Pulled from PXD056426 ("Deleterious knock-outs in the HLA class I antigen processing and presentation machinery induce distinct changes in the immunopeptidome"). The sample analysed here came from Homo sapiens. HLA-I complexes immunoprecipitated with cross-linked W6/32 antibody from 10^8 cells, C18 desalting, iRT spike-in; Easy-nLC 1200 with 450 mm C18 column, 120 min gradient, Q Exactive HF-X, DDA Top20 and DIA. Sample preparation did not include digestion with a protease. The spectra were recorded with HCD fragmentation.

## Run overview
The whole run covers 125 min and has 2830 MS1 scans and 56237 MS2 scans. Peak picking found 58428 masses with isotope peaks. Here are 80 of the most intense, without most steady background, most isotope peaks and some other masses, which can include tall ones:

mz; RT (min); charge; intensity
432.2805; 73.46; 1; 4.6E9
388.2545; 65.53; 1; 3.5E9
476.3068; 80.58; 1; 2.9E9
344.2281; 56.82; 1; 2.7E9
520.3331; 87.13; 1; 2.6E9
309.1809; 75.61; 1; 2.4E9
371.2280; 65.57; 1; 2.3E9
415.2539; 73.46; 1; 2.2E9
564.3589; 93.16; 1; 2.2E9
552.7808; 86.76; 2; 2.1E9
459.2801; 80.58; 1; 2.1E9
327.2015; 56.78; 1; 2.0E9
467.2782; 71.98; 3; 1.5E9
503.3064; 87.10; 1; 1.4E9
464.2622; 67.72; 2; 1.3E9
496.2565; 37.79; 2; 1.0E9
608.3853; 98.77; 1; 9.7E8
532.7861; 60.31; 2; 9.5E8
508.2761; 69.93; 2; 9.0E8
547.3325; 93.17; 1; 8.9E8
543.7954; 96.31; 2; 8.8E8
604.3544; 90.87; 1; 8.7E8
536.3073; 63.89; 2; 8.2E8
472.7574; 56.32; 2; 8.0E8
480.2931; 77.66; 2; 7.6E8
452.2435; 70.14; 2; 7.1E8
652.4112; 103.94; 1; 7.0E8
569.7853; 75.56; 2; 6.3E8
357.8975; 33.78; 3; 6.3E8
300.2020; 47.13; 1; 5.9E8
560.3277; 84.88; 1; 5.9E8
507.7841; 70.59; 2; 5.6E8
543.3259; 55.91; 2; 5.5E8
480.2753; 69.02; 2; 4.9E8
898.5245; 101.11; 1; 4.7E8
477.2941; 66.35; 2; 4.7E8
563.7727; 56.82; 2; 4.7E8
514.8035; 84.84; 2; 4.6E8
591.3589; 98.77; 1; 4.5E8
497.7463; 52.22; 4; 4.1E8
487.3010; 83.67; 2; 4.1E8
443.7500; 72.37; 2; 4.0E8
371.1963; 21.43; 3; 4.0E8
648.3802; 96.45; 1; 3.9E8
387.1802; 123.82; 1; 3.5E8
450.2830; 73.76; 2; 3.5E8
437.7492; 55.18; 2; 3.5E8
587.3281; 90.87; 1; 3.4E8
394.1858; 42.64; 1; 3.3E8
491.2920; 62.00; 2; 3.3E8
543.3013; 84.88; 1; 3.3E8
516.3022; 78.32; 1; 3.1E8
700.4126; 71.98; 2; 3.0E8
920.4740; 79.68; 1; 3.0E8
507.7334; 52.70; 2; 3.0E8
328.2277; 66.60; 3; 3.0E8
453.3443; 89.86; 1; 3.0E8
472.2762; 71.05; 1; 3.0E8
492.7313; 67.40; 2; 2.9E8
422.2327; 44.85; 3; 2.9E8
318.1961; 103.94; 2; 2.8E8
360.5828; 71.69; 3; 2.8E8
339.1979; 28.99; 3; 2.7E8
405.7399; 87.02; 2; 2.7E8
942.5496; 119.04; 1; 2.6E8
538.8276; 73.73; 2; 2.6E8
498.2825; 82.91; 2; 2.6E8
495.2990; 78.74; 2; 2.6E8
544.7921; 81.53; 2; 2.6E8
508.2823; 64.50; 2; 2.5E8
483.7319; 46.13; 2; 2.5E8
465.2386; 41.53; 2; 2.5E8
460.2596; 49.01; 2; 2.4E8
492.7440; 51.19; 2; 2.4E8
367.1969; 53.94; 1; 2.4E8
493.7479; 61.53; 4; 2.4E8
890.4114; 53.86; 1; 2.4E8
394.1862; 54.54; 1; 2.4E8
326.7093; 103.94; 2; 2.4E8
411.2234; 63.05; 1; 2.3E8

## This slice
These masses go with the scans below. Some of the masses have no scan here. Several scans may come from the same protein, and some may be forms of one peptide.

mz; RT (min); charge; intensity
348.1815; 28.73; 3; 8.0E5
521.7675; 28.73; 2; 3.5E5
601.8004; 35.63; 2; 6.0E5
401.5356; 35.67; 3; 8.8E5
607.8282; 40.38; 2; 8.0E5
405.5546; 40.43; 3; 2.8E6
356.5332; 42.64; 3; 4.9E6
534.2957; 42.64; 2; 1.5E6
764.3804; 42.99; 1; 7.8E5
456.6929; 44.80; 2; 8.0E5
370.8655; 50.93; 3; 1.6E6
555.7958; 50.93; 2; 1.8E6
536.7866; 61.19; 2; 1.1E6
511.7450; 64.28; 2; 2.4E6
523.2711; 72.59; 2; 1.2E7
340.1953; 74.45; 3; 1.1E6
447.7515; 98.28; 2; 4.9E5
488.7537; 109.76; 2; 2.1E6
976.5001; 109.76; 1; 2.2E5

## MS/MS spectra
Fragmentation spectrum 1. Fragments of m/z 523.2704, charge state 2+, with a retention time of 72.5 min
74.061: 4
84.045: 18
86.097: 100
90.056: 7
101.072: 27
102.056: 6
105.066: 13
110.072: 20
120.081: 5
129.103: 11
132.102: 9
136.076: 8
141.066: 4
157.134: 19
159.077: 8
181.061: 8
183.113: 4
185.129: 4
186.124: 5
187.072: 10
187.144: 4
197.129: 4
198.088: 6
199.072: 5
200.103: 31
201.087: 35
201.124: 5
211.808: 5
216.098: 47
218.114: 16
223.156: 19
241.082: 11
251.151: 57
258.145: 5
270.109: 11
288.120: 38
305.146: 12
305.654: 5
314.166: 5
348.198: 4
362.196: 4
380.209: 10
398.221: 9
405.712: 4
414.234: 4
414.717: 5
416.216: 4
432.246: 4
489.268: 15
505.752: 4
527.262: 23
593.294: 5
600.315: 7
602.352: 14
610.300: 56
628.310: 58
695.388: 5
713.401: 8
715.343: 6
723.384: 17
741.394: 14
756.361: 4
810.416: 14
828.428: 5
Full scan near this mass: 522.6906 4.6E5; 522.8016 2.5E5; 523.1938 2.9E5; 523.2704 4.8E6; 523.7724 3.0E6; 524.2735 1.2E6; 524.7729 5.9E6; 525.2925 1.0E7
Proposed sequence: HLFETISQA, 0.99
Peak labels:
74.061: 4 "imm(T)"
84.045: 18 "imm(E-H2O)"
86.097: 100 "imm(L/I)"
90.056: 7 "y1"
101.072: 27 "imm(Q)"
102.056: 6 "imm(E)"
105.066: 13 "unassigned"
110.072: 20 "imm(H)"
120.081: 5 "imm(F)"
129.103: 11 "unassigned"
132.102: 9 "unassigned"
136.076: 8 "unassigned"
141.066: 4 "unassigned"
157.134: 19 "unassigned"
159.077: 8 "unassigned"
181.061: 8 "unassigned"
183.113: 4 "internal IS-H2O"
185.129: 4 "unassigned"
186.124: 5 "unassigned"
187.072: 10 "unassigned"
187.144: 4 "unassigned"
197.129: 4 "unassigned"
198.088: 6 "internal SQ-H2O"
199.072: 5 "unassigned"
200.103: 31 "y2-H2O"
201.087: 35 "y2-NH3"
201.124: 5 "internal IS"
211.808: 5 "unassigned"
216.098: 47 "internal SQ"
218.114: 16 "y2"
223.156: 19 "a2"
241.082: 11 "unassigned"
251.151: 57 "b2"
258.145: 5 "unassigned"
270.109: 11 "unassigned"
288.120: 38 "y3-NH3"
305.146: 12 "y3"
305.654: 5 "b5-H2O 2+"
314.166: 5 "unassigned"
348.198: 4 "unassigned"
362.196: 4 "b6-H2O 2+"
380.209: 10 "b3-H2O"
398.221: 9 "b3"
405.712: 4 "b7-H2O 2+"
414.234: 4 "unassigned"
414.717: 5 "b7 2+"
416.216: 4 "unassigned"
432.246: 4 "unassigned"
489.268: 15 "unassigned"
505.752: 4 "unassigned"
527.262: 23 "b4"
593.294: 5 "unassigned"
600.315: 7 "a5"
602.352: 14 "unassigned"
610.300: 56 "b5-H2O"
628.310: 58 "b5"
695.388: 5 "unassigned"
713.401: 8 "a6"
715.343: 6 "unassigned"
723.384: 17 "b6-H2O"
741.394: 14 "b6"
756.361: 4 "unassigned"
810.416: 14 "b7-H2O"
828.428: 5 "b7"

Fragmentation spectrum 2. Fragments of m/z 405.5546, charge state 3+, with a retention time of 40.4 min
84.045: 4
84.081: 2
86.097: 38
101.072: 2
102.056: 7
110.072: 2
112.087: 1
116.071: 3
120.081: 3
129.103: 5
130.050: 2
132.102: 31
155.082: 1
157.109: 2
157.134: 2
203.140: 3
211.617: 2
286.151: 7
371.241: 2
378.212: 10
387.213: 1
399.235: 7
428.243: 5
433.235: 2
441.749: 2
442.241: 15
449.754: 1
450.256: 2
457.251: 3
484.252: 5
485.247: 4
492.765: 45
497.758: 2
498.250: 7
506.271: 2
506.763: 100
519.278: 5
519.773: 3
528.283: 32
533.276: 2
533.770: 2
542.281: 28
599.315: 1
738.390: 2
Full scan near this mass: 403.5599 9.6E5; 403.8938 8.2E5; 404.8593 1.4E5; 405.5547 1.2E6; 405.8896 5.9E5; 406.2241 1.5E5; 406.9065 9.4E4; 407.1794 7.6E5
Proposed sequence: RELEARQEAL, 0.99
Peak labels:
84.045: 4 "imm(E-H2O)"
84.081: 2 "unassigned"
86.097: 38 "imm(L/I)"
101.072: 2 "imm(Q)"
102.056: 7 "imm(E)"
110.072: 2 "unassigned"
112.087: 1 "imm(R-NH3)"
116.071: 3 "unassigned"
120.081: 3 "unassigned"
129.103: 5 "unassigned"
130.050: 2 "unassigned"
132.102: 31 "y1"
155.082: 1 "unassigned"
157.109: 2 "unassigned"
157.134: 2 "unassigned"
203.140: 3 "y2"
211.617: 2 "unassigned"
286.151: 7 "b2"
371.241: 2 "a3"
378.212: 10 "b6 2+"
387.213: 1 "unassigned"
399.235: 7 "b3"
428.243: 5 "unassigned"
433.235: 2 "b7-H2O 2+"
441.749: 2 "unassigned"
442.241: 15 "b7 2+"
449.754: 1 "unassigned"
450.256: 2 "unassigned"
457.251: 3 "unassigned"
484.252: 5 "unassigned"
485.247: 4 "internal EARQ"
492.765: 45 "unassigned"
497.758: 2 "b8-H2O 2+"
498.250: 7 "b8-NH3 2+"
506.271: 2 "unassigned"
506.763: 100 "b8 2+"
519.278: 5 "unassigned"
519.773: 3 "unassigned"
528.283: 32 "b4"
533.276: 2 "b9-H2O 2+"
533.770: 2 "b9-NH3 2+"
542.281: 28 "b9 2+"
599.315: 1 "b5"
738.390: 2 "b6-NH3"

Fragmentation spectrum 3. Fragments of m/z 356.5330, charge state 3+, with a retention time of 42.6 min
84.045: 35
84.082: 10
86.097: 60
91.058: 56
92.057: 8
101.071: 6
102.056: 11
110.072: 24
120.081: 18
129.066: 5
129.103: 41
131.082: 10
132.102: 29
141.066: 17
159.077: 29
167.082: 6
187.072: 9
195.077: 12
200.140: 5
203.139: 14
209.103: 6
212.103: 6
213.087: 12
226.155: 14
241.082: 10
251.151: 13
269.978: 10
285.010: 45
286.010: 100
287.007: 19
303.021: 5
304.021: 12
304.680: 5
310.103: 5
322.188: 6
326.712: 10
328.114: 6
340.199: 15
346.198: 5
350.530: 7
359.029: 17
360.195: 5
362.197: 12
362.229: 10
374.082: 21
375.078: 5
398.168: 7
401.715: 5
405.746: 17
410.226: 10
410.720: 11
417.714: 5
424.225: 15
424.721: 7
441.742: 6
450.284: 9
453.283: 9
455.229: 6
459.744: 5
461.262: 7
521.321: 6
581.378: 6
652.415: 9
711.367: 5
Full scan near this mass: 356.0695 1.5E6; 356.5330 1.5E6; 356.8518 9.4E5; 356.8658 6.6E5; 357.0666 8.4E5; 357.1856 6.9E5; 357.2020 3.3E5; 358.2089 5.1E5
Proposed sequence: QESAAKLHAL, 0.99
Peak labels:
84.045: 35 "imm(E-H2O)"
84.082: 10 "imm(K-NH3)"
86.097: 60 "imm(L/I)"
91.058: 56 "unassigned"
92.057: 8 "unassigned"
101.071: 6 "a1"
102.056: 11 "imm(E)"
110.072: 24 "imm(H)"
120.081: 18 "unassigned"
129.066: 5 "unassigned"
129.103: 41 "unassigned"
131.082: 10 "unassigned"
132.102: 29 "y1"
141.066: 17 "unassigned"
159.077: 29 "unassigned"
167.082: 6 "unassigned"
187.072: 9 "unassigned"
195.077: 12 "unassigned"
200.140: 5 "unassigned"
203.139: 14 "y2"
209.103: 6 "unassigned"
212.103: 6 "unassigned"
213.087: 12 "unassigned"
226.155: 14 "unassigned"
241.082: 10 "b2-NH3"
251.151: 13 "unassigned"
269.978: 10 "unassigned"
285.010: 45 "unassigned"
286.010: 100 "unassigned"
287.007: 19 "unassigned"
303.021: 5 "unassigned"
304.021: 12 "unassigned"
304.680: 5 "unassigned"
310.103: 5 "unassigned"
322.188: 6 "y3-H2O"
326.712: 10 "y6 2+"
328.114: 6 "b3-NH3"
340.199: 15 "y3"
346.198: 5 "unassigned"
350.530: 7 "parent-H2O 3+"
359.029: 17 "unassigned"
360.195: 5 "unassigned"
362.197: 12 "unassigned"
362.229: 10 "y7 2+"
374.082: 21 "unassigned"
375.078: 5 "unassigned"
398.168: 7 "b4-H2O"
401.715: 5 "unassigned"
405.746: 17 "y8 2+"
410.226: 10 "unassigned"
410.720: 11 "unassigned"
417.714: 5 "unassigned"
424.225: 15 "b8-H2O 2+"
424.721: 7 "b8-NH3 2+"
441.742: 6 "unassigned"
450.284: 9 "internal AKLH"
453.283: 9 "y4"
455.229: 6 "unassigned"
459.744: 5 "b9-H2O 2+"
461.262: 7 "y9-H2O 2+"
521.321: 6 "unassigned"
581.378: 6 "y5"
652.415: 9 "y6"
711.367: 5 "b7-NH3"

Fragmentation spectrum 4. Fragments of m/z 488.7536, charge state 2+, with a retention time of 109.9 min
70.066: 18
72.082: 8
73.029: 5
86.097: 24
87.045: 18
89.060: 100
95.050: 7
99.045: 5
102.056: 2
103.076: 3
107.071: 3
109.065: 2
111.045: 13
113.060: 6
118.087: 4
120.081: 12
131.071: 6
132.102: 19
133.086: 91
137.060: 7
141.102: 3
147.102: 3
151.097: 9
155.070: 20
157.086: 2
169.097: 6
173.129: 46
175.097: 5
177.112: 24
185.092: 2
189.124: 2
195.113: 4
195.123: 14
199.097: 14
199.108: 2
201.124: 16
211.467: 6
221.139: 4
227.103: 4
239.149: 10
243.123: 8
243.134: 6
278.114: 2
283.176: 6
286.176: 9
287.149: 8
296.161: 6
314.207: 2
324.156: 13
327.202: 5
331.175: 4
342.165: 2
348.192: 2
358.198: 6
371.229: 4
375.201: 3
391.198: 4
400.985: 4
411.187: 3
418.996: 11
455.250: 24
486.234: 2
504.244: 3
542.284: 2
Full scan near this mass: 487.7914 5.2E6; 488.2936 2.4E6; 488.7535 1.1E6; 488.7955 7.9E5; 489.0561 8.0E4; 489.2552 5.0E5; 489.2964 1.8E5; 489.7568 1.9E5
Proposed sequence: SLFSSPPEI, 0.99
Peak labels:
70.066: 18 "imm(P)"
72.082: 8 "unassigned"
73.029: 5 "unassigned"
86.097: 24 "imm(L/I)"
87.045: 18 "unassigned"
89.060: 100 "unassigned"
95.050: 7 "unassigned"
99.045: 5 "unassigned"
102.056: 2 "imm(E)"
103.076: 3 "unassigned"
107.071: 3 "unassigned"
109.065: 2 "unassigned"
111.045: 13 "unassigned"
113.060: 6 "unassigned"
118.087: 4 "unassigned"
120.081: 12 "imm(F)"
131.071: 6 "unassigned"
132.102: 19 "y1"
133.086: 91 "unassigned"
137.060: 7 "unassigned"
141.102: 3 "unassigned"
147.102: 3 "unassigned"
151.097: 9 "unassigned"
155.070: 20 "unassigned"
157.086: 2 "unassigned"
169.097: 6 "unassigned"
173.129: 46 "a2"
175.097: 5 "unassigned"
177.112: 24 "unassigned"
185.092: 2 "unassigned"
189.124: 2 "unassigned"
195.113: 4 "unassigned"
195.123: 14 "unassigned"
199.097: 14 "unassigned"
199.108: 2 "unassigned"
201.124: 16 "b2"
211.467: 6 "unassigned"
221.139: 4 "unassigned"
227.103: 4 "unassigned"
239.149: 10 "unassigned"
243.123: 8 "unassigned"
243.134: 6 "y2-H2O"
278.114: 2 "unassigned"
283.176: 6 "unassigned"
286.176: 9 "unassigned"
287.149: 8 "unassigned"
296.161: 6 "unassigned"
314.207: 2 "unassigned"
324.156: 13 "internal PPE"
327.202: 5 "unassigned"
331.175: 4 "unassigned"
342.165: 2 "unassigned"
348.192: 2 "b3"
358.198: 6 "y3"
371.229: 4 "unassigned"
375.201: 3 "unassigned"
391.198: 4 "unassigned"
400.985: 4 "unassigned"
411.187: 3 "internal SPPE"
418.996: 11 "unassigned"
455.250: 24 "y4"
486.234: 2 "unassigned"
504.244: 3 "b5-H2O"
542.284: 2 "y5"

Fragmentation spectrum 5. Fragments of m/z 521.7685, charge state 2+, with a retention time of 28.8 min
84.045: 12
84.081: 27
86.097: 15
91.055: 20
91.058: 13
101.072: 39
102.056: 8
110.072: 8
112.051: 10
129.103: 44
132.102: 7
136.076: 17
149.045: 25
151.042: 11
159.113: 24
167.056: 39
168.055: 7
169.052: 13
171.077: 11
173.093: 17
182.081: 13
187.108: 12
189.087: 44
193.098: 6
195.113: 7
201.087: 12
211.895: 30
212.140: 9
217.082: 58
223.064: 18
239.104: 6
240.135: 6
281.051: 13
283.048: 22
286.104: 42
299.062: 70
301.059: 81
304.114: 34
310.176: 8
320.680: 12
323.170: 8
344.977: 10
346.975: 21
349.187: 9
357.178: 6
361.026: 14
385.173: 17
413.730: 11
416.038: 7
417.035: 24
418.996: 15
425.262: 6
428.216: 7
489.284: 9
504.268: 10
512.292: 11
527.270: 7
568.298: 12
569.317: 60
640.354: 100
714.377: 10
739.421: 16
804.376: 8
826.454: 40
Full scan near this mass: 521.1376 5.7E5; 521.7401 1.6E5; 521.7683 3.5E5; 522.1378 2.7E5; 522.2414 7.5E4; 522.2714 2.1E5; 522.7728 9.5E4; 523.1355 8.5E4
Proposed sequence: SESVAGSHRL, 0.99
Peak labels:
84.045: 12 "imm(E-H2O)"
84.081: 27 "unassigned"
86.097: 15 "imm(L/I)"
91.055: 20 "unassigned"
91.058: 13 "unassigned"
101.072: 39 "unassigned"
102.056: 8 "imm(E)"
110.072: 8 "imm(H)"
112.051: 10 "unassigned"
129.103: 44 "unassigned"
132.102: 7 "y1"
136.076: 17 "unassigned"
149.045: 25 "unassigned"
151.042: 11 "unassigned"
159.113: 24 "unassigned"
167.056: 39 "unassigned"
168.055: 7 "unassigned"
169.052: 13 "unassigned"
171.077: 11 "unassigned"
173.093: 17 "unassigned"
182.081: 13 "unassigned"
187.108: 12 "unassigned"
189.087: 44 "a2"
193.098: 6 "unassigned"
195.113: 7 "unassigned"
201.087: 12 "unassigned"
211.895: 30 "unassigned"
212.140: 9 "unassigned"
217.082: 58 "b2"
223.064: 18 "unassigned"
239.104: 6 "unassigned"
240.135: 6 "unassigned"
281.051: 13 "unassigned"
283.048: 22 "unassigned"
286.104: 42 "b3-H2O"
299.062: 70 "unassigned"
301.059: 81 "unassigned"
304.114: 34 "b3"
310.176: 8 "unassigned"
320.680: 12 "y6 2+"
323.170: 8 "unassigned"
344.977: 10 "unassigned"
346.975: 21 "unassigned"
349.187: 9 "unassigned"
357.178: 6 "unassigned"
361.026: 14 "unassigned"
385.173: 17 "b4-H2O"
413.730: 11 "y8 2+"
416.038: 7 "unassigned"
417.035: 24 "unassigned"
418.996: 15 "unassigned"
425.262: 6 "y3"
428.216: 7 "unassigned"
489.284: 9 "unassigned"
504.268: 10 "unassigned"
512.292: 11 "y4"
527.270: 7 "unassigned"
568.298: 12 "unassigned"
569.317: 60 "y5"
640.354: 100 "y6"
714.377: 10 "unassigned"
739.421: 16 "y7"
804.376: 8 "unassigned"
826.454: 40 "y8"

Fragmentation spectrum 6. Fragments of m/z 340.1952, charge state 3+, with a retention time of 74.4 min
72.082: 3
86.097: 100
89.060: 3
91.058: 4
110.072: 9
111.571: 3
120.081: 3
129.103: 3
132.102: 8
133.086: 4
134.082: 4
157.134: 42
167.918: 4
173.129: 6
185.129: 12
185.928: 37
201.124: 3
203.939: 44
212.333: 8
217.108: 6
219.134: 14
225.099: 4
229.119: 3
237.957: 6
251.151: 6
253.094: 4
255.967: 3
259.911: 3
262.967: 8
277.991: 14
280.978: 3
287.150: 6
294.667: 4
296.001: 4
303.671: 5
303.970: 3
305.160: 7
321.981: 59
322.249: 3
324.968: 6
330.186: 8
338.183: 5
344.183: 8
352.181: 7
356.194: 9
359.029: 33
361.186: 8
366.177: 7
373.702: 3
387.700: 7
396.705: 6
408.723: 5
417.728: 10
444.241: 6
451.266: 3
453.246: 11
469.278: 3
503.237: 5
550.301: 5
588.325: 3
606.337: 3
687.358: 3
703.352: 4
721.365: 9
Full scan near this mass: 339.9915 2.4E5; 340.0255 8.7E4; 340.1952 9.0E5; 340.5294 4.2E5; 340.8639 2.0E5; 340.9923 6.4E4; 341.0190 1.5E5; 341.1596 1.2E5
Proposed sequence: LALDHLHSL, 0.99
Peak labels:
72.082: 3 "unassigned"
86.097: 100 "imm(L/I)"
89.060: 3 "unassigned"
91.058: 4 "unassigned"
110.072: 9 "imm(H)"
111.571: 3 "unassigned"
120.081: 3 "unassigned"
129.103: 3 "unassigned"
132.102: 8 "y1"
133.086: 4 "unassigned"
134.082: 4 "unassigned"
157.134: 42 "a2"
167.918: 4 "unassigned"
173.129: 6 "unassigned"
185.129: 12 "b2"
185.928: 37 "unassigned"
201.124: 3 "y2-H2O"
203.939: 44 "unassigned"
212.333: 8 "unassigned"
217.108: 6 "unassigned"
219.134: 14 "y2"
225.099: 4 "internal HS"
229.119: 3 "internal LD"
237.957: 6 "unassigned"
251.151: 6 "internal HL"
253.094: 4 "internal DH"
255.967: 3 "unassigned"
259.911: 3 "unassigned"
262.967: 8 "unassigned"
277.991: 14 "unassigned"
280.978: 3 "unassigned"
287.150: 6 "unassigned"
294.667: 4 "y5-H2O 2+"
296.001: 4 "unassigned"
303.671: 5 "y5 2+"
303.970: 3 "unassigned"
305.160: 7 "unassigned"
321.981: 59 "unassigned"
322.249: 3 "unassigned"
324.968: 6 "unassigned"
330.186: 8 "unassigned"
338.183: 5 "y3-H2O"
344.183: 8 "unassigned"
352.181: 7 "y6-H2O 2+"
356.194: 9 "y3"
359.029: 33 "unassigned"
361.186: 8 "y6 2+"
366.177: 7 "internal LDH"
373.702: 3 "unassigned"
387.700: 7 "unassigned"
396.705: 6 "unassigned"
408.723: 5 "y7-H2O 2+"
417.728: 10 "y7 2+"
444.241: 6 "b8 2+"
451.266: 3 "y4-H2O"
453.246: 11 "y8 2+"
469.278: 3 "y4"
503.237: 5 "internal DHLH"
550.301: 5 "b5"
588.325: 3 "y5-H2O"
606.337: 3 "y5"
687.358: 3 "unassigned"
703.352: 4 "y6-H2O"
721.365: 9 "y6"

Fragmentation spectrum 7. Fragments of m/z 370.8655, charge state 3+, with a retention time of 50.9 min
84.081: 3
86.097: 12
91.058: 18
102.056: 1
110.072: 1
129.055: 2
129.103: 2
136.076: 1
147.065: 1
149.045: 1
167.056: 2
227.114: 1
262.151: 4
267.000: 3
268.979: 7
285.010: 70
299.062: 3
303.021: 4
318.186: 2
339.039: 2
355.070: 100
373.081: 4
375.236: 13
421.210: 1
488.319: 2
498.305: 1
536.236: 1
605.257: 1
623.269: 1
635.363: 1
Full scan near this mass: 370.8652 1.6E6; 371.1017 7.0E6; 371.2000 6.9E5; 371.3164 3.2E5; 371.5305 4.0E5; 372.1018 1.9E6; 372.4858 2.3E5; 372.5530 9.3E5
Proposed sequence: KEYDSISRL, 0.90
Peak labels:
84.081: 3 "imm(K-NH3)"
86.097: 12 "imm(L/I)"
91.058: 18 "unassigned"
102.056: 1 "imm(E)"
110.072: 1 "unassigned"
129.055: 2 "unassigned"
129.103: 2 "unassigned"
136.076: 1 "imm(Y)"
147.065: 1 "unassigned"
149.045: 1 "unassigned"
167.056: 2 "unassigned"
227.114: 1 "unassigned"
262.151: 4 "unassigned"
267.000: 3 "unassigned"
268.979: 7 "unassigned"
285.010: 70 "unassigned"
299.062: 3 "unassigned"
303.021: 4 "unassigned"
318.186: 2 "unassigned"
339.039: 2 "unassigned"
355.070: 100 "unassigned"
373.081: 4 "unassigned"
375.236: 13 "y3"
421.210: 1 "b3"
488.319: 2 "y4"
498.305: 1 "unassigned"
536.236: 1 "b4"
605.257: 1 "b5-H2O"
623.269: 1 "b5"
635.363: 1 "unassigned"

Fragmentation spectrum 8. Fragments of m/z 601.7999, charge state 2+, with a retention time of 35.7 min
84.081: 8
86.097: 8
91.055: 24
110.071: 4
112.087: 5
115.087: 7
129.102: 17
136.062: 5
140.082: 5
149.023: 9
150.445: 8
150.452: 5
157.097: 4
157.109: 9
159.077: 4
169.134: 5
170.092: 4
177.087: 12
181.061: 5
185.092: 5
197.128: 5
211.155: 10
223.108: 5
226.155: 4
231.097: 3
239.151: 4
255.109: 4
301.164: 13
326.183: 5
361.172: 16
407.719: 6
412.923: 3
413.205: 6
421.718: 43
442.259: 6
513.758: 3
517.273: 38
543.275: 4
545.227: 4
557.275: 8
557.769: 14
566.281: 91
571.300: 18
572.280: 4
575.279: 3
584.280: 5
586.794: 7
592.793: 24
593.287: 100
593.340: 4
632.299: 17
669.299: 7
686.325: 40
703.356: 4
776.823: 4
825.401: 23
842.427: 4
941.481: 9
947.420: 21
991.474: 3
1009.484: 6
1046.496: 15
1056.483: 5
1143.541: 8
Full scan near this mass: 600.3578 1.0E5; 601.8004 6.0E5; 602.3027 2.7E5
Proposed sequence: RVWEDRPSSA, 0.99
Peak labels:
84.081: 8 "unassigned"
86.097: 8 "unassigned"
91.055: 24 "unassigned"
110.071: 4 "unassigned"
112.087: 5 "imm(R-NH3)"
115.087: 7 "unassigned"
129.102: 17 "unassigned"
136.062: 5 "unassigned"
140.082: 5 "unassigned"
149.023: 9 "unassigned"
150.445: 8 "unassigned"
150.452: 5 "unassigned"
157.097: 4 "internal PS-CO"
157.109: 9 "unassigned"
159.077: 4 "y2-H2O"
169.134: 5 "unassigned"
170.092: 4 "unassigned"
177.087: 12 "y2"
181.061: 5 "unassigned"
185.092: 5 "internal PS"
197.128: 5 "unassigned"
211.155: 10 "unassigned"
223.108: 5 "unassigned"
226.155: 4 "unassigned"
231.097: 3 "unassigned"
239.151: 4 "b2-NH3"
255.109: 4 "unassigned"
301.164: 13 "unassigned"
326.183: 5 "unassigned"
361.172: 16 "y4"
407.719: 6 "unassigned"
412.923: 3 "unassigned"
413.205: 6 "b6-NH3 2+"
421.718: 43 "b6 2+"
442.259: 6 "b3"
513.758: 3 "b8 2+"
517.273: 38 "y5"
543.275: 4 "unassigned"
545.227: 4 "unassigned"
557.275: 8 "b9 2+"
557.769: 14 "unassigned"
566.281: 91 "unassigned"
571.300: 18 "b4"
572.280: 4 "unassigned"
575.279: 3 "unassigned"
584.280: 5 "unassigned"
586.794: 7 "unassigned"
592.793: 24 "parent-H2O 2+"
593.287: 100 "parent-NH3 2+"
593.340: 4 "unassigned"
632.299: 17 "y6"
669.299: 7 "b5-NH3"
686.325: 40 "b5"
703.356: 4 "unassigned"
776.823: 4 "unassigned"
825.401: 23 "b6-NH3"
842.427: 4 "b6"
941.481: 9 "unassigned"
947.420: 21 "y8"
991.474: 3 "unassigned"
1009.484: 6 "b8-NH3"
1046.496: 15 "y9"
1056.483: 5 "unassigned"
1143.541: 8 "unassigned"

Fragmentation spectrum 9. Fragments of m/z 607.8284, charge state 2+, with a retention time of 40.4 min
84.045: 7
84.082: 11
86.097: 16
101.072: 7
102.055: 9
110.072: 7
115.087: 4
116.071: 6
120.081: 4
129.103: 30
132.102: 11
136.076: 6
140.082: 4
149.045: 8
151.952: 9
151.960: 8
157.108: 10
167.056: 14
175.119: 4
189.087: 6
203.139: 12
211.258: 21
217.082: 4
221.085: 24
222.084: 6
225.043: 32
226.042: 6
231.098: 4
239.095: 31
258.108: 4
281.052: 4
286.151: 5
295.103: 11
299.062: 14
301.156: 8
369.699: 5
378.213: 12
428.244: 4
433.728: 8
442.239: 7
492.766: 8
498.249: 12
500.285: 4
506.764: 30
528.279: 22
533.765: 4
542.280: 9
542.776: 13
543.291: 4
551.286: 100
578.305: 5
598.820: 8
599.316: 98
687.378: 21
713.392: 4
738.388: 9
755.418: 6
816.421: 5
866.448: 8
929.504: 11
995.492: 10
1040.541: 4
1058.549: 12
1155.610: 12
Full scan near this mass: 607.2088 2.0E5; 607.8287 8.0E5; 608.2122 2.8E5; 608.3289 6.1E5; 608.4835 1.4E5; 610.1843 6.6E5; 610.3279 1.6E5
The same neutral mass as scan 2, in a different charge state and at about the same time. Recurring here: that scan's b4, b5, b6 2+, b7 2+, b8 2+, b9 2+, y1 and y2.
Proposed sequence: RELEARQEAL, 0.99
Peak labels:
84.045: 7 "imm(E-H2O)"
84.082: 11 "unassigned"
86.097: 16 "imm(L/I)"
101.072: 7 "imm(Q)"
102.055: 9 "imm(E)"
110.072: 7 "unassigned"
115.087: 4 "unassigned"
116.071: 6 "unassigned"
120.081: 4 "unassigned"
129.103: 30 "unassigned"
132.102: 11 "y1"
136.076: 6 "unassigned"
140.082: 4 "unassigned"
149.045: 8 "unassigned"
151.952: 9 "unassigned"
151.960: 8 "unassigned"
157.108: 10 "unassigned"
167.056: 14 "unassigned"
175.119: 4 "unassigned"
189.087: 6 "unassigned"
203.139: 12 "y2"
211.258: 21 "unassigned"
217.082: 4 "unassigned"
221.085: 24 "unassigned"
222.084: 6 "unassigned"
225.043: 32 "unassigned"
226.042: 6 "unassigned"
231.098: 4 "unassigned"
239.095: 31 "unassigned"
258.108: 4 "internal QE"
281.052: 4 "unassigned"
286.151: 5 "b2"
295.103: 11 "unassigned"
299.062: 14 "unassigned"
301.156: 8 "unassigned"
369.699: 5 "b6-NH3 2+"
378.213: 12 "b6 2+"
428.244: 4 "unassigned"
433.728: 8 "b7-NH3 2+"
442.239: 7 "b7 2+"
492.766: 8 "unassigned"
498.249: 12 "b8-NH3 2+"
500.285: 4 "a4"
506.764: 30 "b8 2+"
528.279: 22 "b4"
533.765: 4 "b9-NH3 2+"
542.280: 9 "b9 2+"
542.776: 13 "unassigned"
543.291: 4 "unassigned"
551.286: 100 "unassigned"
578.305: 5 "unassigned"
598.820: 8 "parent-H2O 2+"
599.316: 98 "b5"
687.378: 21 "y6"
713.392: 4 "unassigned"
738.388: 9 "b6-NH3"
755.418: 6 "b6"
816.421: 5 "y7"
866.448: 8 "b7-NH3"
929.504: 11 "y8"
995.492: 10 "b8-NH3"
1040.541: 4 "y9-H2O"
1058.549: 12 "y9"
1155.610: 12 "unassigned"

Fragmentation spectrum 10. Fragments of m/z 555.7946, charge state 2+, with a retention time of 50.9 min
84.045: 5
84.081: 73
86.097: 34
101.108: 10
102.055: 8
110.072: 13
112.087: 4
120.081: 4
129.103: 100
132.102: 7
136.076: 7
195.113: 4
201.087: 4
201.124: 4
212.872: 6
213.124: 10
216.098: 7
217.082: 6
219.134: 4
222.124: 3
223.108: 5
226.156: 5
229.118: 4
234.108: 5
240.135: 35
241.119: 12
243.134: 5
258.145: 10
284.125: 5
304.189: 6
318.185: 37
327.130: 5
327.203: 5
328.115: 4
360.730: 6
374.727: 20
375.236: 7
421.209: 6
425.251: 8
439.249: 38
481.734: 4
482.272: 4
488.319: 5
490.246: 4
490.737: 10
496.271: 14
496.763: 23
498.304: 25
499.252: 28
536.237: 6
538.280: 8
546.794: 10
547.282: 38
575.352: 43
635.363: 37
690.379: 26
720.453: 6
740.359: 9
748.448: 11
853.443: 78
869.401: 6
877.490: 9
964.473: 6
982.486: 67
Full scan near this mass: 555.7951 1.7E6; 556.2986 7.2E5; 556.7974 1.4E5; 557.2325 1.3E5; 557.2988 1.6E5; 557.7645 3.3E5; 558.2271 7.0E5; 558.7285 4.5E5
The same neutral mass as scan 7, at another charge and at about the same time. Recurring here: scan 7's b3, b4, y3 and y4.
Proposed sequence: KEYDSISRL, 0.99
Peak labels:
84.045: 5 "imm(E-H2O)"
84.081: 73 "imm(K-NH3)"
86.097: 34 "imm(L/I)"
101.108: 10 "a1"
102.055: 8 "imm(E)"
110.072: 13 "unassigned"
112.087: 4 "imm(R-NH3)"
120.081: 4 "unassigned"
129.103: 100 "unassigned"
132.102: 7 "y1"
136.076: 7 "imm(Y)"
195.113: 4 "unassigned"
201.087: 4 "unassigned"
201.124: 4 "internal SI"
212.872: 6 "unassigned"
213.124: 10 "unassigned"
216.098: 7 "unassigned"
217.082: 6 "unassigned"
219.134: 4 "unassigned"
222.124: 3 "unassigned"
223.108: 5 "unassigned"
226.156: 5 "unassigned"
229.118: 4 "unassigned"
234.108: 5 "unassigned"
240.135: 35 "b2-H2O"
241.119: 12 "b2-NH3"
243.134: 5 "unassigned"
258.145: 10 "b2"
284.125: 5 "unassigned"
304.189: 6 "unassigned"
318.185: 37 "unassigned"
327.130: 5 "unassigned"
327.203: 5 "unassigned"
328.115: 4 "unassigned"
360.730: 6 "unassigned"
374.727: 20 "unassigned"
375.236: 7 "y3"
421.209: 6 "b3"
425.251: 8 "unassigned"
439.249: 38 "unassigned"
481.734: 4 "b8-NH3 2+"
482.272: 4 "unassigned"
488.319: 5 "y4"
490.246: 4 "b8 2+"
490.737: 10 "unassigned"
496.271: 14 "unassigned"
496.763: 23 "unassigned"
498.304: 25 "unassigned"
499.252: 28 "unassigned"
536.237: 6 "b4"
538.280: 8 "unassigned"
546.794: 10 "parent-H2O 2+"
547.282: 38 "parent-NH3 2+"
575.352: 43 "y5"
635.363: 37 "unassigned"
690.379: 26 "y6"
720.453: 6 "unassigned"
740.359: 9 "unassigned"
748.448: 11 "unassigned"
853.443: 78 "y7"
869.401: 6 "unassigned"
877.490: 9 "unassigned"
964.473: 6 "y8-H2O"
982.486: 67 "y8"

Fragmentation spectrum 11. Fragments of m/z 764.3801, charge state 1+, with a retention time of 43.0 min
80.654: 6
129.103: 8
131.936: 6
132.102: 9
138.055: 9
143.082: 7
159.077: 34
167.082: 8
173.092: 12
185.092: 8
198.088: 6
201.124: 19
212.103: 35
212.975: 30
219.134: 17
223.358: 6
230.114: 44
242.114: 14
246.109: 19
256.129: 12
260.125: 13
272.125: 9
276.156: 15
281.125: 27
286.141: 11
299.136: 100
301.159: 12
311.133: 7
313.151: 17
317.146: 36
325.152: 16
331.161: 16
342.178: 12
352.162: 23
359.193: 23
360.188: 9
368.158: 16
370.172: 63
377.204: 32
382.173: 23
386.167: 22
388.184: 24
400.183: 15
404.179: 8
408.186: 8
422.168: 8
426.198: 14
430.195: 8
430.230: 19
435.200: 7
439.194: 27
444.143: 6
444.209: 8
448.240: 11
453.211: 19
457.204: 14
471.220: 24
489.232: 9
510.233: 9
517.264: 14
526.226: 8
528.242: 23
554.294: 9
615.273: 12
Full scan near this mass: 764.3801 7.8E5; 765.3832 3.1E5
Proposed sequence: SAASATGSL, 0.99
Peak labels:
80.654: 6 "unassigned"
129.103: 8 "unassigned"
131.936: 6 "unassigned"
132.102: 9 "y1"
138.055: 9 "unassigned"
143.082: 7 "internal AA"
159.077: 34 "b2"
167.082: 8 "unassigned"
173.092: 12 "internal AT"
185.092: 8 "unassigned"
198.088: 6 "unassigned"
201.124: 19 "y2-H2O"
212.103: 35 "unassigned"
212.975: 30 "unassigned"
219.134: 17 "y2"
223.358: 6 "unassigned"
230.114: 44 "b3"
242.114: 14 "internal SAT-H2O"
246.109: 19 "internal TGS"
256.129: 12 "unassigned"
260.125: 13 "internal SAT"
272.125: 9 "unassigned"
276.156: 15 "y3"
281.125: 27 "unassigned"
286.141: 11 "unassigned"
299.136: 100 "b4-H2O"
301.159: 12 "unassigned"
311.133: 7 "unassigned"
313.151: 17 "unassigned"
317.146: 36 "b4"
325.152: 16 "unassigned"
331.161: 16 "internal ASAT"
342.178: 12 "unassigned"
352.162: 23 "unassigned"
359.193: 23 "y4-H2O"
360.188: 9 "a5"
368.158: 16 "unassigned"
370.172: 63 "b5-H2O"
377.204: 32 "y4"
382.173: 23 "unassigned"
386.167: 22 "unassigned"
388.184: 24 "b5"
400.183: 15 "unassigned"
404.179: 8 "unassigned"
408.186: 8 "unassigned"
422.168: 8 "unassigned"
426.198: 14 "unassigned"
430.195: 8 "unassigned"
430.230: 19 "y5-H2O"
435.200: 7 "unassigned"
439.194: 27 "unassigned"
444.143: 6 "unassigned"
444.209: 8 "unassigned"
448.240: 11 "y5"
453.211: 19 "unassigned"
457.204: 14 "unassigned"
471.220: 24 "b6-H2O"
489.232: 9 "b6"
510.233: 9 "unassigned"
517.264: 14 "y6-H2O"
526.226: 8 "unassigned"
528.242: 23 "b7-H2O"
554.294: 9 "unassigned"
615.273: 12 "b8-H2O"

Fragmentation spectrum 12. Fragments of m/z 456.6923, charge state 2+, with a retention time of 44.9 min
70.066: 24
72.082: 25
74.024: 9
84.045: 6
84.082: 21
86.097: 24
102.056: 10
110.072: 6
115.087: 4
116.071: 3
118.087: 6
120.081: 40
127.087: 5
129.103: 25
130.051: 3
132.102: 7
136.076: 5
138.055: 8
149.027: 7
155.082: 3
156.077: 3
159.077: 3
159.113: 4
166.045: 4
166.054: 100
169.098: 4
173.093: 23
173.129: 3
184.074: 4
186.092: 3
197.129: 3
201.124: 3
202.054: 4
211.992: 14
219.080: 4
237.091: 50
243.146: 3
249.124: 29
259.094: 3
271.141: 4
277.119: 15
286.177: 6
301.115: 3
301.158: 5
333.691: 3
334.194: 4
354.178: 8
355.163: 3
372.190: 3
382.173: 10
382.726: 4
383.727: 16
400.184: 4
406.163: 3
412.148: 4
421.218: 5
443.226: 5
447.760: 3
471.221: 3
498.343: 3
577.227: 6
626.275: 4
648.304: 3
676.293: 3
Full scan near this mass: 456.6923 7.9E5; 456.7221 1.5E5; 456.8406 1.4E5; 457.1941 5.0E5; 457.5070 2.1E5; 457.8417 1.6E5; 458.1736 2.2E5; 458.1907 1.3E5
Proposed sequence: FEEGGGVAM(+15.99), 0.99
Peak labels:
70.066: 24 "unassigned"
72.082: 25 "imm(V)"
74.024: 9 "unassigned"
84.045: 6 "imm(E-H2O)"
84.082: 21 "unassigned"
86.097: 24 "unassigned"
102.056: 10 "imm(E)"
110.072: 6 "unassigned"
115.087: 4 "unassigned"
116.071: 3 "unassigned"
118.087: 6 "unassigned"
120.081: 40 "imm(F)"
127.087: 5 "unassigned"
129.103: 25 "unassigned"
130.051: 3 "unassigned"
132.102: 7 "unassigned"
136.076: 5 "unassigned"
138.055: 8 "unassigned"
149.027: 7 "unassigned"
155.082: 3 "unassigned"
156.077: 3 "unassigned"
159.077: 3 "unassigned"
159.113: 4 "unassigned"
166.045: 4 "unassigned"
166.054: 100 "y1"
169.098: 4 "unassigned"
173.093: 23 "y2-CH4SO"
173.129: 3 "unassigned"
184.074: 4 "unassigned"
186.092: 3 "unassigned"
197.129: 3 "unassigned"
201.124: 3 "unassigned"
202.054: 4 "unassigned"
211.992: 14 "unassigned"
219.080: 4 "y2-H2O"
237.091: 50 "y2"
243.146: 3 "unassigned"
249.124: 29 "a2"
259.094: 3 "internal EE"
271.141: 4 "internal GGGV"
277.119: 15 "b2"
286.177: 6 "unassigned"
301.115: 3 "internal EGGG"
301.158: 5 "unassigned"
333.691: 3 "unassigned"
334.194: 4 "unassigned"
354.178: 8 "unassigned"
355.163: 3 "unassigned"
372.190: 3 "unassigned"
382.173: 10 "unassigned"
382.726: 4 "unassigned"
383.727: 16 "unassigned"
400.184: 4 "unassigned"
406.163: 3 "b3"
412.148: 4 "unassigned"
421.218: 5 "unassigned"
443.226: 5 "y6-CH4SO"
447.760: 3 "unassigned"
471.221: 3 "unassigned"
498.343: 3 "unassigned"
577.227: 6 "b6"
626.275: 4 "unassigned"
648.304: 3 "a7"
676.293: 3 "b7"

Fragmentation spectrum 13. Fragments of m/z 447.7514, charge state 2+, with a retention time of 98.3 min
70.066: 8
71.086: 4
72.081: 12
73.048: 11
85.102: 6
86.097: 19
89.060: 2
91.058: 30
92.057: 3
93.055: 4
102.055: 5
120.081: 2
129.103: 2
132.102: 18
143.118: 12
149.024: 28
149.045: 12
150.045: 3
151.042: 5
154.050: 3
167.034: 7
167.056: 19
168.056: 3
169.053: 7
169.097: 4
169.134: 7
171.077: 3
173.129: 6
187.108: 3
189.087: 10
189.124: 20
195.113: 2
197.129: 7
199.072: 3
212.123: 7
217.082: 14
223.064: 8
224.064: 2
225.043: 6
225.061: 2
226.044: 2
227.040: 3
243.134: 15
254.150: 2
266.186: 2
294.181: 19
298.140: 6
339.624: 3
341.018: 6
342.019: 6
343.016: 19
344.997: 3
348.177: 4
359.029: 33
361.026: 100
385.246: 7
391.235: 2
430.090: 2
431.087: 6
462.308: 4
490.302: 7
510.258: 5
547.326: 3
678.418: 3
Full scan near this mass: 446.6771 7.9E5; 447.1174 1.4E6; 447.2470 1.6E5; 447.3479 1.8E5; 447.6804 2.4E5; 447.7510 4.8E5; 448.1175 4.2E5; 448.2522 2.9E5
Proposed sequence: SEPPVPVGL, 0.98
Peak labels:
70.066: 8 "imm(P)"
71.086: 4 "unassigned"
72.081: 12 "imm(V)"
73.048: 11 "unassigned"
85.102: 6 "unassigned"
86.097: 19 "imm(L/I)"
89.060: 2 "unassigned"
91.058: 30 "unassigned"
92.057: 3 "unassigned"
93.055: 4 "unassigned"
102.055: 5 "imm(E)"
120.081: 2 "unassigned"
129.103: 2 "unassigned"
132.102: 18 "y1"
143.118: 12 "unassigned"
149.024: 28 "unassigned"
149.045: 12 "unassigned"
150.045: 3 "unassigned"
151.042: 5 "unassigned"
154.050: 3 "unassigned"
167.034: 7 "unassigned"
167.056: 19 "unassigned"
168.056: 3 "unassigned"
169.053: 7 "unassigned"
169.097: 4 "unassigned"
169.134: 7 "unassigned"
171.077: 3 "unassigned"
173.129: 6 "unassigned"
187.108: 3 "unassigned"
189.087: 10 "a2"
189.124: 20 "y2"
195.113: 2 "unassigned"
197.129: 7 "unassigned"
199.072: 3 "b2-H2O"
212.123: 7 "unassigned"
217.082: 14 "b2"
223.064: 8 "unassigned"
224.064: 2 "unassigned"
225.043: 6 "unassigned"
225.061: 2 "unassigned"
226.044: 2 "unassigned"
227.040: 3 "unassigned"
243.134: 15 "unassigned"
254.150: 2 "internal PVG"
266.186: 2 "unassigned"
294.181: 19 "internal PPV"
298.140: 6 "unassigned"
339.624: 3 "unassigned"
341.018: 6 "unassigned"
342.019: 6 "unassigned"
343.016: 19 "unassigned"
344.997: 3 "unassigned"
348.177: 4 "unassigned"
359.029: 33 "unassigned"
361.026: 100 "unassigned"
385.246: 7 "y4"
391.235: 2 "internal PPVP"
430.090: 2 "unassigned"
431.087: 6 "unassigned"
462.308: 4 "unassigned"
490.302: 7 "internal PPVPV"
510.258: 5 "b5"
547.326: 3 "internal PPVPVG"
678.418: 3 "y7"

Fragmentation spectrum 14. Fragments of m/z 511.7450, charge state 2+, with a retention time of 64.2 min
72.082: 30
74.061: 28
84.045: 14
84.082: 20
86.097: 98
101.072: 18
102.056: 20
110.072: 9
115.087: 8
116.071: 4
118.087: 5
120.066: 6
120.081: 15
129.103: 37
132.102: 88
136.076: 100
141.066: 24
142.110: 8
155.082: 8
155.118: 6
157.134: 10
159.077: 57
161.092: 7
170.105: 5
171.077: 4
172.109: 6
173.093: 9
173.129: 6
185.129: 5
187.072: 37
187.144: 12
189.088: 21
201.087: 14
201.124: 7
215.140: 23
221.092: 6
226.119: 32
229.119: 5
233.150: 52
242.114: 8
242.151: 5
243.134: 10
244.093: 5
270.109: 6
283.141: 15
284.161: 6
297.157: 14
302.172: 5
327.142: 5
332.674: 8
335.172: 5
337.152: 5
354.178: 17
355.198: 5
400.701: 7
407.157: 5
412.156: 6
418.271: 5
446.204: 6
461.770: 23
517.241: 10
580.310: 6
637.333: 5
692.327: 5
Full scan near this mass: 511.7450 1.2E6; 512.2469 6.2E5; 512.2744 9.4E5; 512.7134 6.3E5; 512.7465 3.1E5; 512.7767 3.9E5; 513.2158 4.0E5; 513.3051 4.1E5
Proposed sequence: GEYGPQASTL, 0.90
Peak labels:
72.082: 30 "unassigned"
74.061: 28 "imm(T)"
84.045: 14 "imm(E-H2O)"
84.082: 20 "unassigned"
86.097: 98 "imm(L/I)"
101.072: 18 "imm(Q)"
102.056: 20 "imm(E)"
110.072: 9 "unassigned"
115.087: 8 "unassigned"
116.071: 4 "unassigned"
118.087: 5 "unassigned"
120.066: 6 "unassigned"
120.081: 15 "unassigned"
129.103: 37 "unassigned"
132.102: 88 "y1"
136.076: 100 "imm(Y)"
141.066: 24 "unassigned"
142.110: 8 "unassigned"
155.082: 8 "internal GP"
155.118: 6 "unassigned"
157.134: 10 "unassigned"
159.077: 57 "a2"
161.092: 7 "internal ST-CO"
170.105: 5 "unassigned"
171.077: 4 "internal ST-H2O"
172.109: 6 "unassigned"
173.093: 9 "unassigned"
173.129: 6 "unassigned"
185.129: 5 "unassigned"
187.072: 37 "b2"
187.144: 12 "unassigned"
189.088: 21 "internal ST"
201.087: 14 "unassigned"
201.124: 7 "unassigned"
215.140: 23 "y2-H2O"
221.092: 6 "internal YG"
226.119: 32 "internal PQ"
229.119: 5 "unassigned"
233.150: 52 "y2"
242.114: 8 "unassigned"
242.151: 5 "unassigned"
243.134: 10 "unassigned"
244.093: 5 "unassigned"
270.109: 6 "unassigned"
283.141: 15 "internal GPQ"
284.161: 6 "unassigned"
297.157: 14 "internal PQA"
302.172: 5 "y3-H2O"
327.142: 5 "unassigned"
332.674: 8 "unassigned"
335.172: 5 "unassigned"
337.152: 5 "unassigned"
354.178: 17 "internal GPQA"
355.198: 5 "unassigned"
400.701: 7 "unassigned"
407.157: 5 "b4"
412.156: 6 "unassigned"
418.271: 5 "unassigned"
446.204: 6 "internal YGPQ"
461.770: 23 "unassigned"
517.241: 10 "unassigned"
580.310: 6 "unassigned"
637.333: 5 "unassigned"
692.327: 5 "unassigned"

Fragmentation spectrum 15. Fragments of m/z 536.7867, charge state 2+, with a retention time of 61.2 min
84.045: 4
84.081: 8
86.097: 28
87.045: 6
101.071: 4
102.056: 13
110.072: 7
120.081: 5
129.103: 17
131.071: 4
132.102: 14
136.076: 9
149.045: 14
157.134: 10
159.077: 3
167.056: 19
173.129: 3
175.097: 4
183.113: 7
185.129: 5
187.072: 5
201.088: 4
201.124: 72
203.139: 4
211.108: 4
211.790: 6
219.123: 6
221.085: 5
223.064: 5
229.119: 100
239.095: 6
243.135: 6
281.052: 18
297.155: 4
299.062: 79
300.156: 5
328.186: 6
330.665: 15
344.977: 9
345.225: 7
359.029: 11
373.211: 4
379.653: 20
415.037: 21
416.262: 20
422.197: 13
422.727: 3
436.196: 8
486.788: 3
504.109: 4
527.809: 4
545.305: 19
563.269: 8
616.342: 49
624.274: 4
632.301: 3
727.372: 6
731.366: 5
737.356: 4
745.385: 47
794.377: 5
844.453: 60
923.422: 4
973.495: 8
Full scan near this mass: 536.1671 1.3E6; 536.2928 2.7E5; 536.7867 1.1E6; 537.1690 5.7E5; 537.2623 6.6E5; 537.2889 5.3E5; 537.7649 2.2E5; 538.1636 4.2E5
Proposed sequence: VEVEAEAGRL, 0.99
Peak labels:
84.045: 4 "imm(E-H2O)"
84.081: 8 "unassigned"
86.097: 28 "imm(L/I)"
87.045: 6 "unassigned"
101.071: 4 "unassigned"
102.056: 13 "imm(E)"
110.072: 7 "unassigned"
120.081: 5 "unassigned"
129.103: 17 "unassigned"
131.071: 4 "unassigned"
132.102: 14 "y1"
136.076: 9 "unassigned"
149.045: 14 "unassigned"
157.134: 10 "unassigned"
159.077: 3 "unassigned"
167.056: 19 "unassigned"
173.129: 3 "unassigned"
175.097: 4 "unassigned"
183.113: 7 "unassigned"
185.129: 5 "unassigned"
187.072: 5 "unassigned"
201.088: 4 "internal EA"
201.124: 72 "a2"
203.139: 4 "unassigned"
211.108: 4 "b2-H2O"
211.790: 6 "unassigned"
219.123: 6 "unassigned"
221.085: 5 "unassigned"
223.064: 5 "unassigned"
229.119: 100 "b2"
239.095: 6 "unassigned"
243.135: 6 "unassigned"
281.052: 18 "unassigned"
297.155: 4 "unassigned"
299.062: 79 "unassigned"
300.156: 5 "internal VEA"
328.186: 6 "b3"
330.665: 15 "unassigned"
344.977: 9 "unassigned"
345.225: 7 "y3"
359.029: 11 "unassigned"
373.211: 4 "unassigned"
379.653: 20 "unassigned"
415.037: 21 "unassigned"
416.262: 20 "y4"
422.197: 13 "unassigned"
422.727: 3 "y8 2+"
436.196: 8 "unassigned"
486.788: 3 "unassigned"
504.109: 4 "unassigned"
527.809: 4 "unassigned"
545.305: 19 "y5"
563.269: 8 "unassigned"
616.342: 49 "y6"
624.274: 4 "unassigned"
632.301: 3 "unassigned"
727.372: 6 "y7-H2O"
731.366: 5 "unassigned"
737.356: 4 "unassigned"
745.385: 47 "y7"
794.377: 5 "unassigned"
844.453: 60 "y8"
923.422: 4 "unassigned"
973.495: 8 "y9"

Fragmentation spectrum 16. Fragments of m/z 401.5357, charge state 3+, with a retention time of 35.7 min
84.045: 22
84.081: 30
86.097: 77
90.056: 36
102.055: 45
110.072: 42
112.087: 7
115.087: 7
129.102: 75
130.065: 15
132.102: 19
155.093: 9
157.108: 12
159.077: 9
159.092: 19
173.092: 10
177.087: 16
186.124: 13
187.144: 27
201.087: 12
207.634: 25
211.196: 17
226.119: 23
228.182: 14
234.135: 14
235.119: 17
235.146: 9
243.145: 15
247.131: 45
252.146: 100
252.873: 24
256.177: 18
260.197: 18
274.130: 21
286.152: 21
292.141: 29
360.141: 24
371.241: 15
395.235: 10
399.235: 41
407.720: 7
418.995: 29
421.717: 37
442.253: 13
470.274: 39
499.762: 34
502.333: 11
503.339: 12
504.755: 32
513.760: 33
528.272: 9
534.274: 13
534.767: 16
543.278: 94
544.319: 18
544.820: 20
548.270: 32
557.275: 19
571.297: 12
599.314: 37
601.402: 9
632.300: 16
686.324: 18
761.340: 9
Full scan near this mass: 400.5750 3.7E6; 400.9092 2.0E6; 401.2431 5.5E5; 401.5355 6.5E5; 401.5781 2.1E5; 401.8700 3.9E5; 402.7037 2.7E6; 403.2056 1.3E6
The same neutral mass as scan 8, at another charge and at about the same time. The peaks in common include scan 8's b3, b4, b5, b6 2+, b8 2+, b9 2+, y2 and y6.
Proposed sequence: RVWEDRPSSA, 0.99
Peak labels:
84.045: 22 "imm(E-H2O)"
84.081: 30 "unassigned"
86.097: 77 "unassigned"
90.056: 36 "y1"
102.055: 45 "imm(E)"
110.072: 42 "unassigned"
112.087: 7 "imm(R-NH3)"
115.087: 7 "unassigned"
129.102: 75 "unassigned"
130.065: 15 "unassigned"
132.102: 19 "unassigned"
155.093: 9 "unassigned"
157.108: 12 "unassigned"
159.077: 9 "y2-H2O"
159.092: 19 "imm(W)"
173.092: 10 "unassigned"
177.087: 16 "y2"
186.124: 13 "unassigned"
187.144: 27 "unassigned"
201.087: 12 "unassigned"
207.634: 25 "unassigned"
211.196: 17 "unassigned"
226.119: 23 "unassigned"
228.182: 14 "a2"
234.135: 14 "unassigned"
235.119: 17 "unassigned"
235.146: 9 "unassigned"
243.145: 15 "unassigned"
247.131: 45 "unassigned"
252.146: 100 "unassigned"
252.873: 24 "unassigned"
256.177: 18 "b2"
260.197: 18 "unassigned"
274.130: 21 "unassigned"
286.152: 21 "b4 2+"
292.141: 29 "unassigned"
360.141: 24 "unassigned"
371.241: 15 "unassigned"
395.235: 10 "unassigned"
399.235: 41 "unassigned"
407.720: 7 "unassigned"
418.995: 29 "unassigned"
421.717: 37 "b6 2+"
442.253: 13 "b3"
470.274: 39 "unassigned"
499.762: 34 "unassigned"
502.333: 11 "unassigned"
503.339: 12 "unassigned"
504.755: 32 "b8-H2O 2+"
513.760: 33 "b8 2+"
528.272: 9 "unassigned"
534.274: 13 "unassigned"
534.767: 16 "unassigned"
543.278: 94 "unassigned"
544.319: 18 "unassigned"
544.820: 20 "unassigned"
548.270: 32 "b9-H2O 2+"
557.275: 19 "b9 2+"
571.297: 12 "b4"
599.314: 37 "unassigned"
601.402: 9 "unassigned"
632.300: 16 "y6"
686.324: 18 "b5"
761.340: 9 "y7"
Further peaks fit a co-eluting peptide: REIAEVNKKL, charge 3, m/z 400.58; its peaks: 132.102 [y1], 260.197 [y2], 399.235 [b3], 470.274 [b4], 502.333 [y4], 599.314 [b5], 601.402 [y5]

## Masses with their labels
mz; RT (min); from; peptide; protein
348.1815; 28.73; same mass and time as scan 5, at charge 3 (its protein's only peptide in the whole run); SESVAGSHRL; HIPK3 (rests on one peptide)
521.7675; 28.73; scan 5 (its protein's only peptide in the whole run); SESVAGSHRL; HIPK3 (rests on one peptide)
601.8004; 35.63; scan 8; RVWEDRPSSA; NCOR2
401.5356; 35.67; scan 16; RVWEDRPSSA; NCOR2
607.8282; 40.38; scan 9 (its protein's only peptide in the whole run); RELEARQEAL; CCDC85C (rests on one peptide)
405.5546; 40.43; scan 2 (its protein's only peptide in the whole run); RELEARQEAL; CCDC85C (rests on one peptide)
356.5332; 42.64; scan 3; QESAAKLHAL; HAUS7
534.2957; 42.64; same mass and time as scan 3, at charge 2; QESAAKLHAL; HAUS7
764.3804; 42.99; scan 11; SAASATGSL; ATAD2
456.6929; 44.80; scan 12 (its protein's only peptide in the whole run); FEEGGGVAM(+15.99); IDH1 (rests on one peptide)
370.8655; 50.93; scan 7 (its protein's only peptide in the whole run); KEYDSISRL; NAPA (rests on one peptide)
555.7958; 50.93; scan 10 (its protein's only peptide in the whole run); KEYDSISRL; NAPA (rests on one peptide)
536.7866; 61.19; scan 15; VEVEAEAGRL; TEDC2
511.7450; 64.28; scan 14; GEYGPQASTL; STXBP4
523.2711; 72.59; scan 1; HLFETISQA; PSMB3
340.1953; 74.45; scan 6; LALDHLHSL; RPS6KA2 (or a close relative)
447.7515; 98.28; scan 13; SEPPVPVGL; SLC39A1
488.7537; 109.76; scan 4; SLFSSPPEI; STXBP4
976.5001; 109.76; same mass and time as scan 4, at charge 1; SLFSSPPEI; STXBP4

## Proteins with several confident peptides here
- Scans 4 and 14: 2 peptides of Syntaxin-binding protein 4 (STXBP4, Q6ZWJ1). These scans cover residues 128-146 of its 553 residues.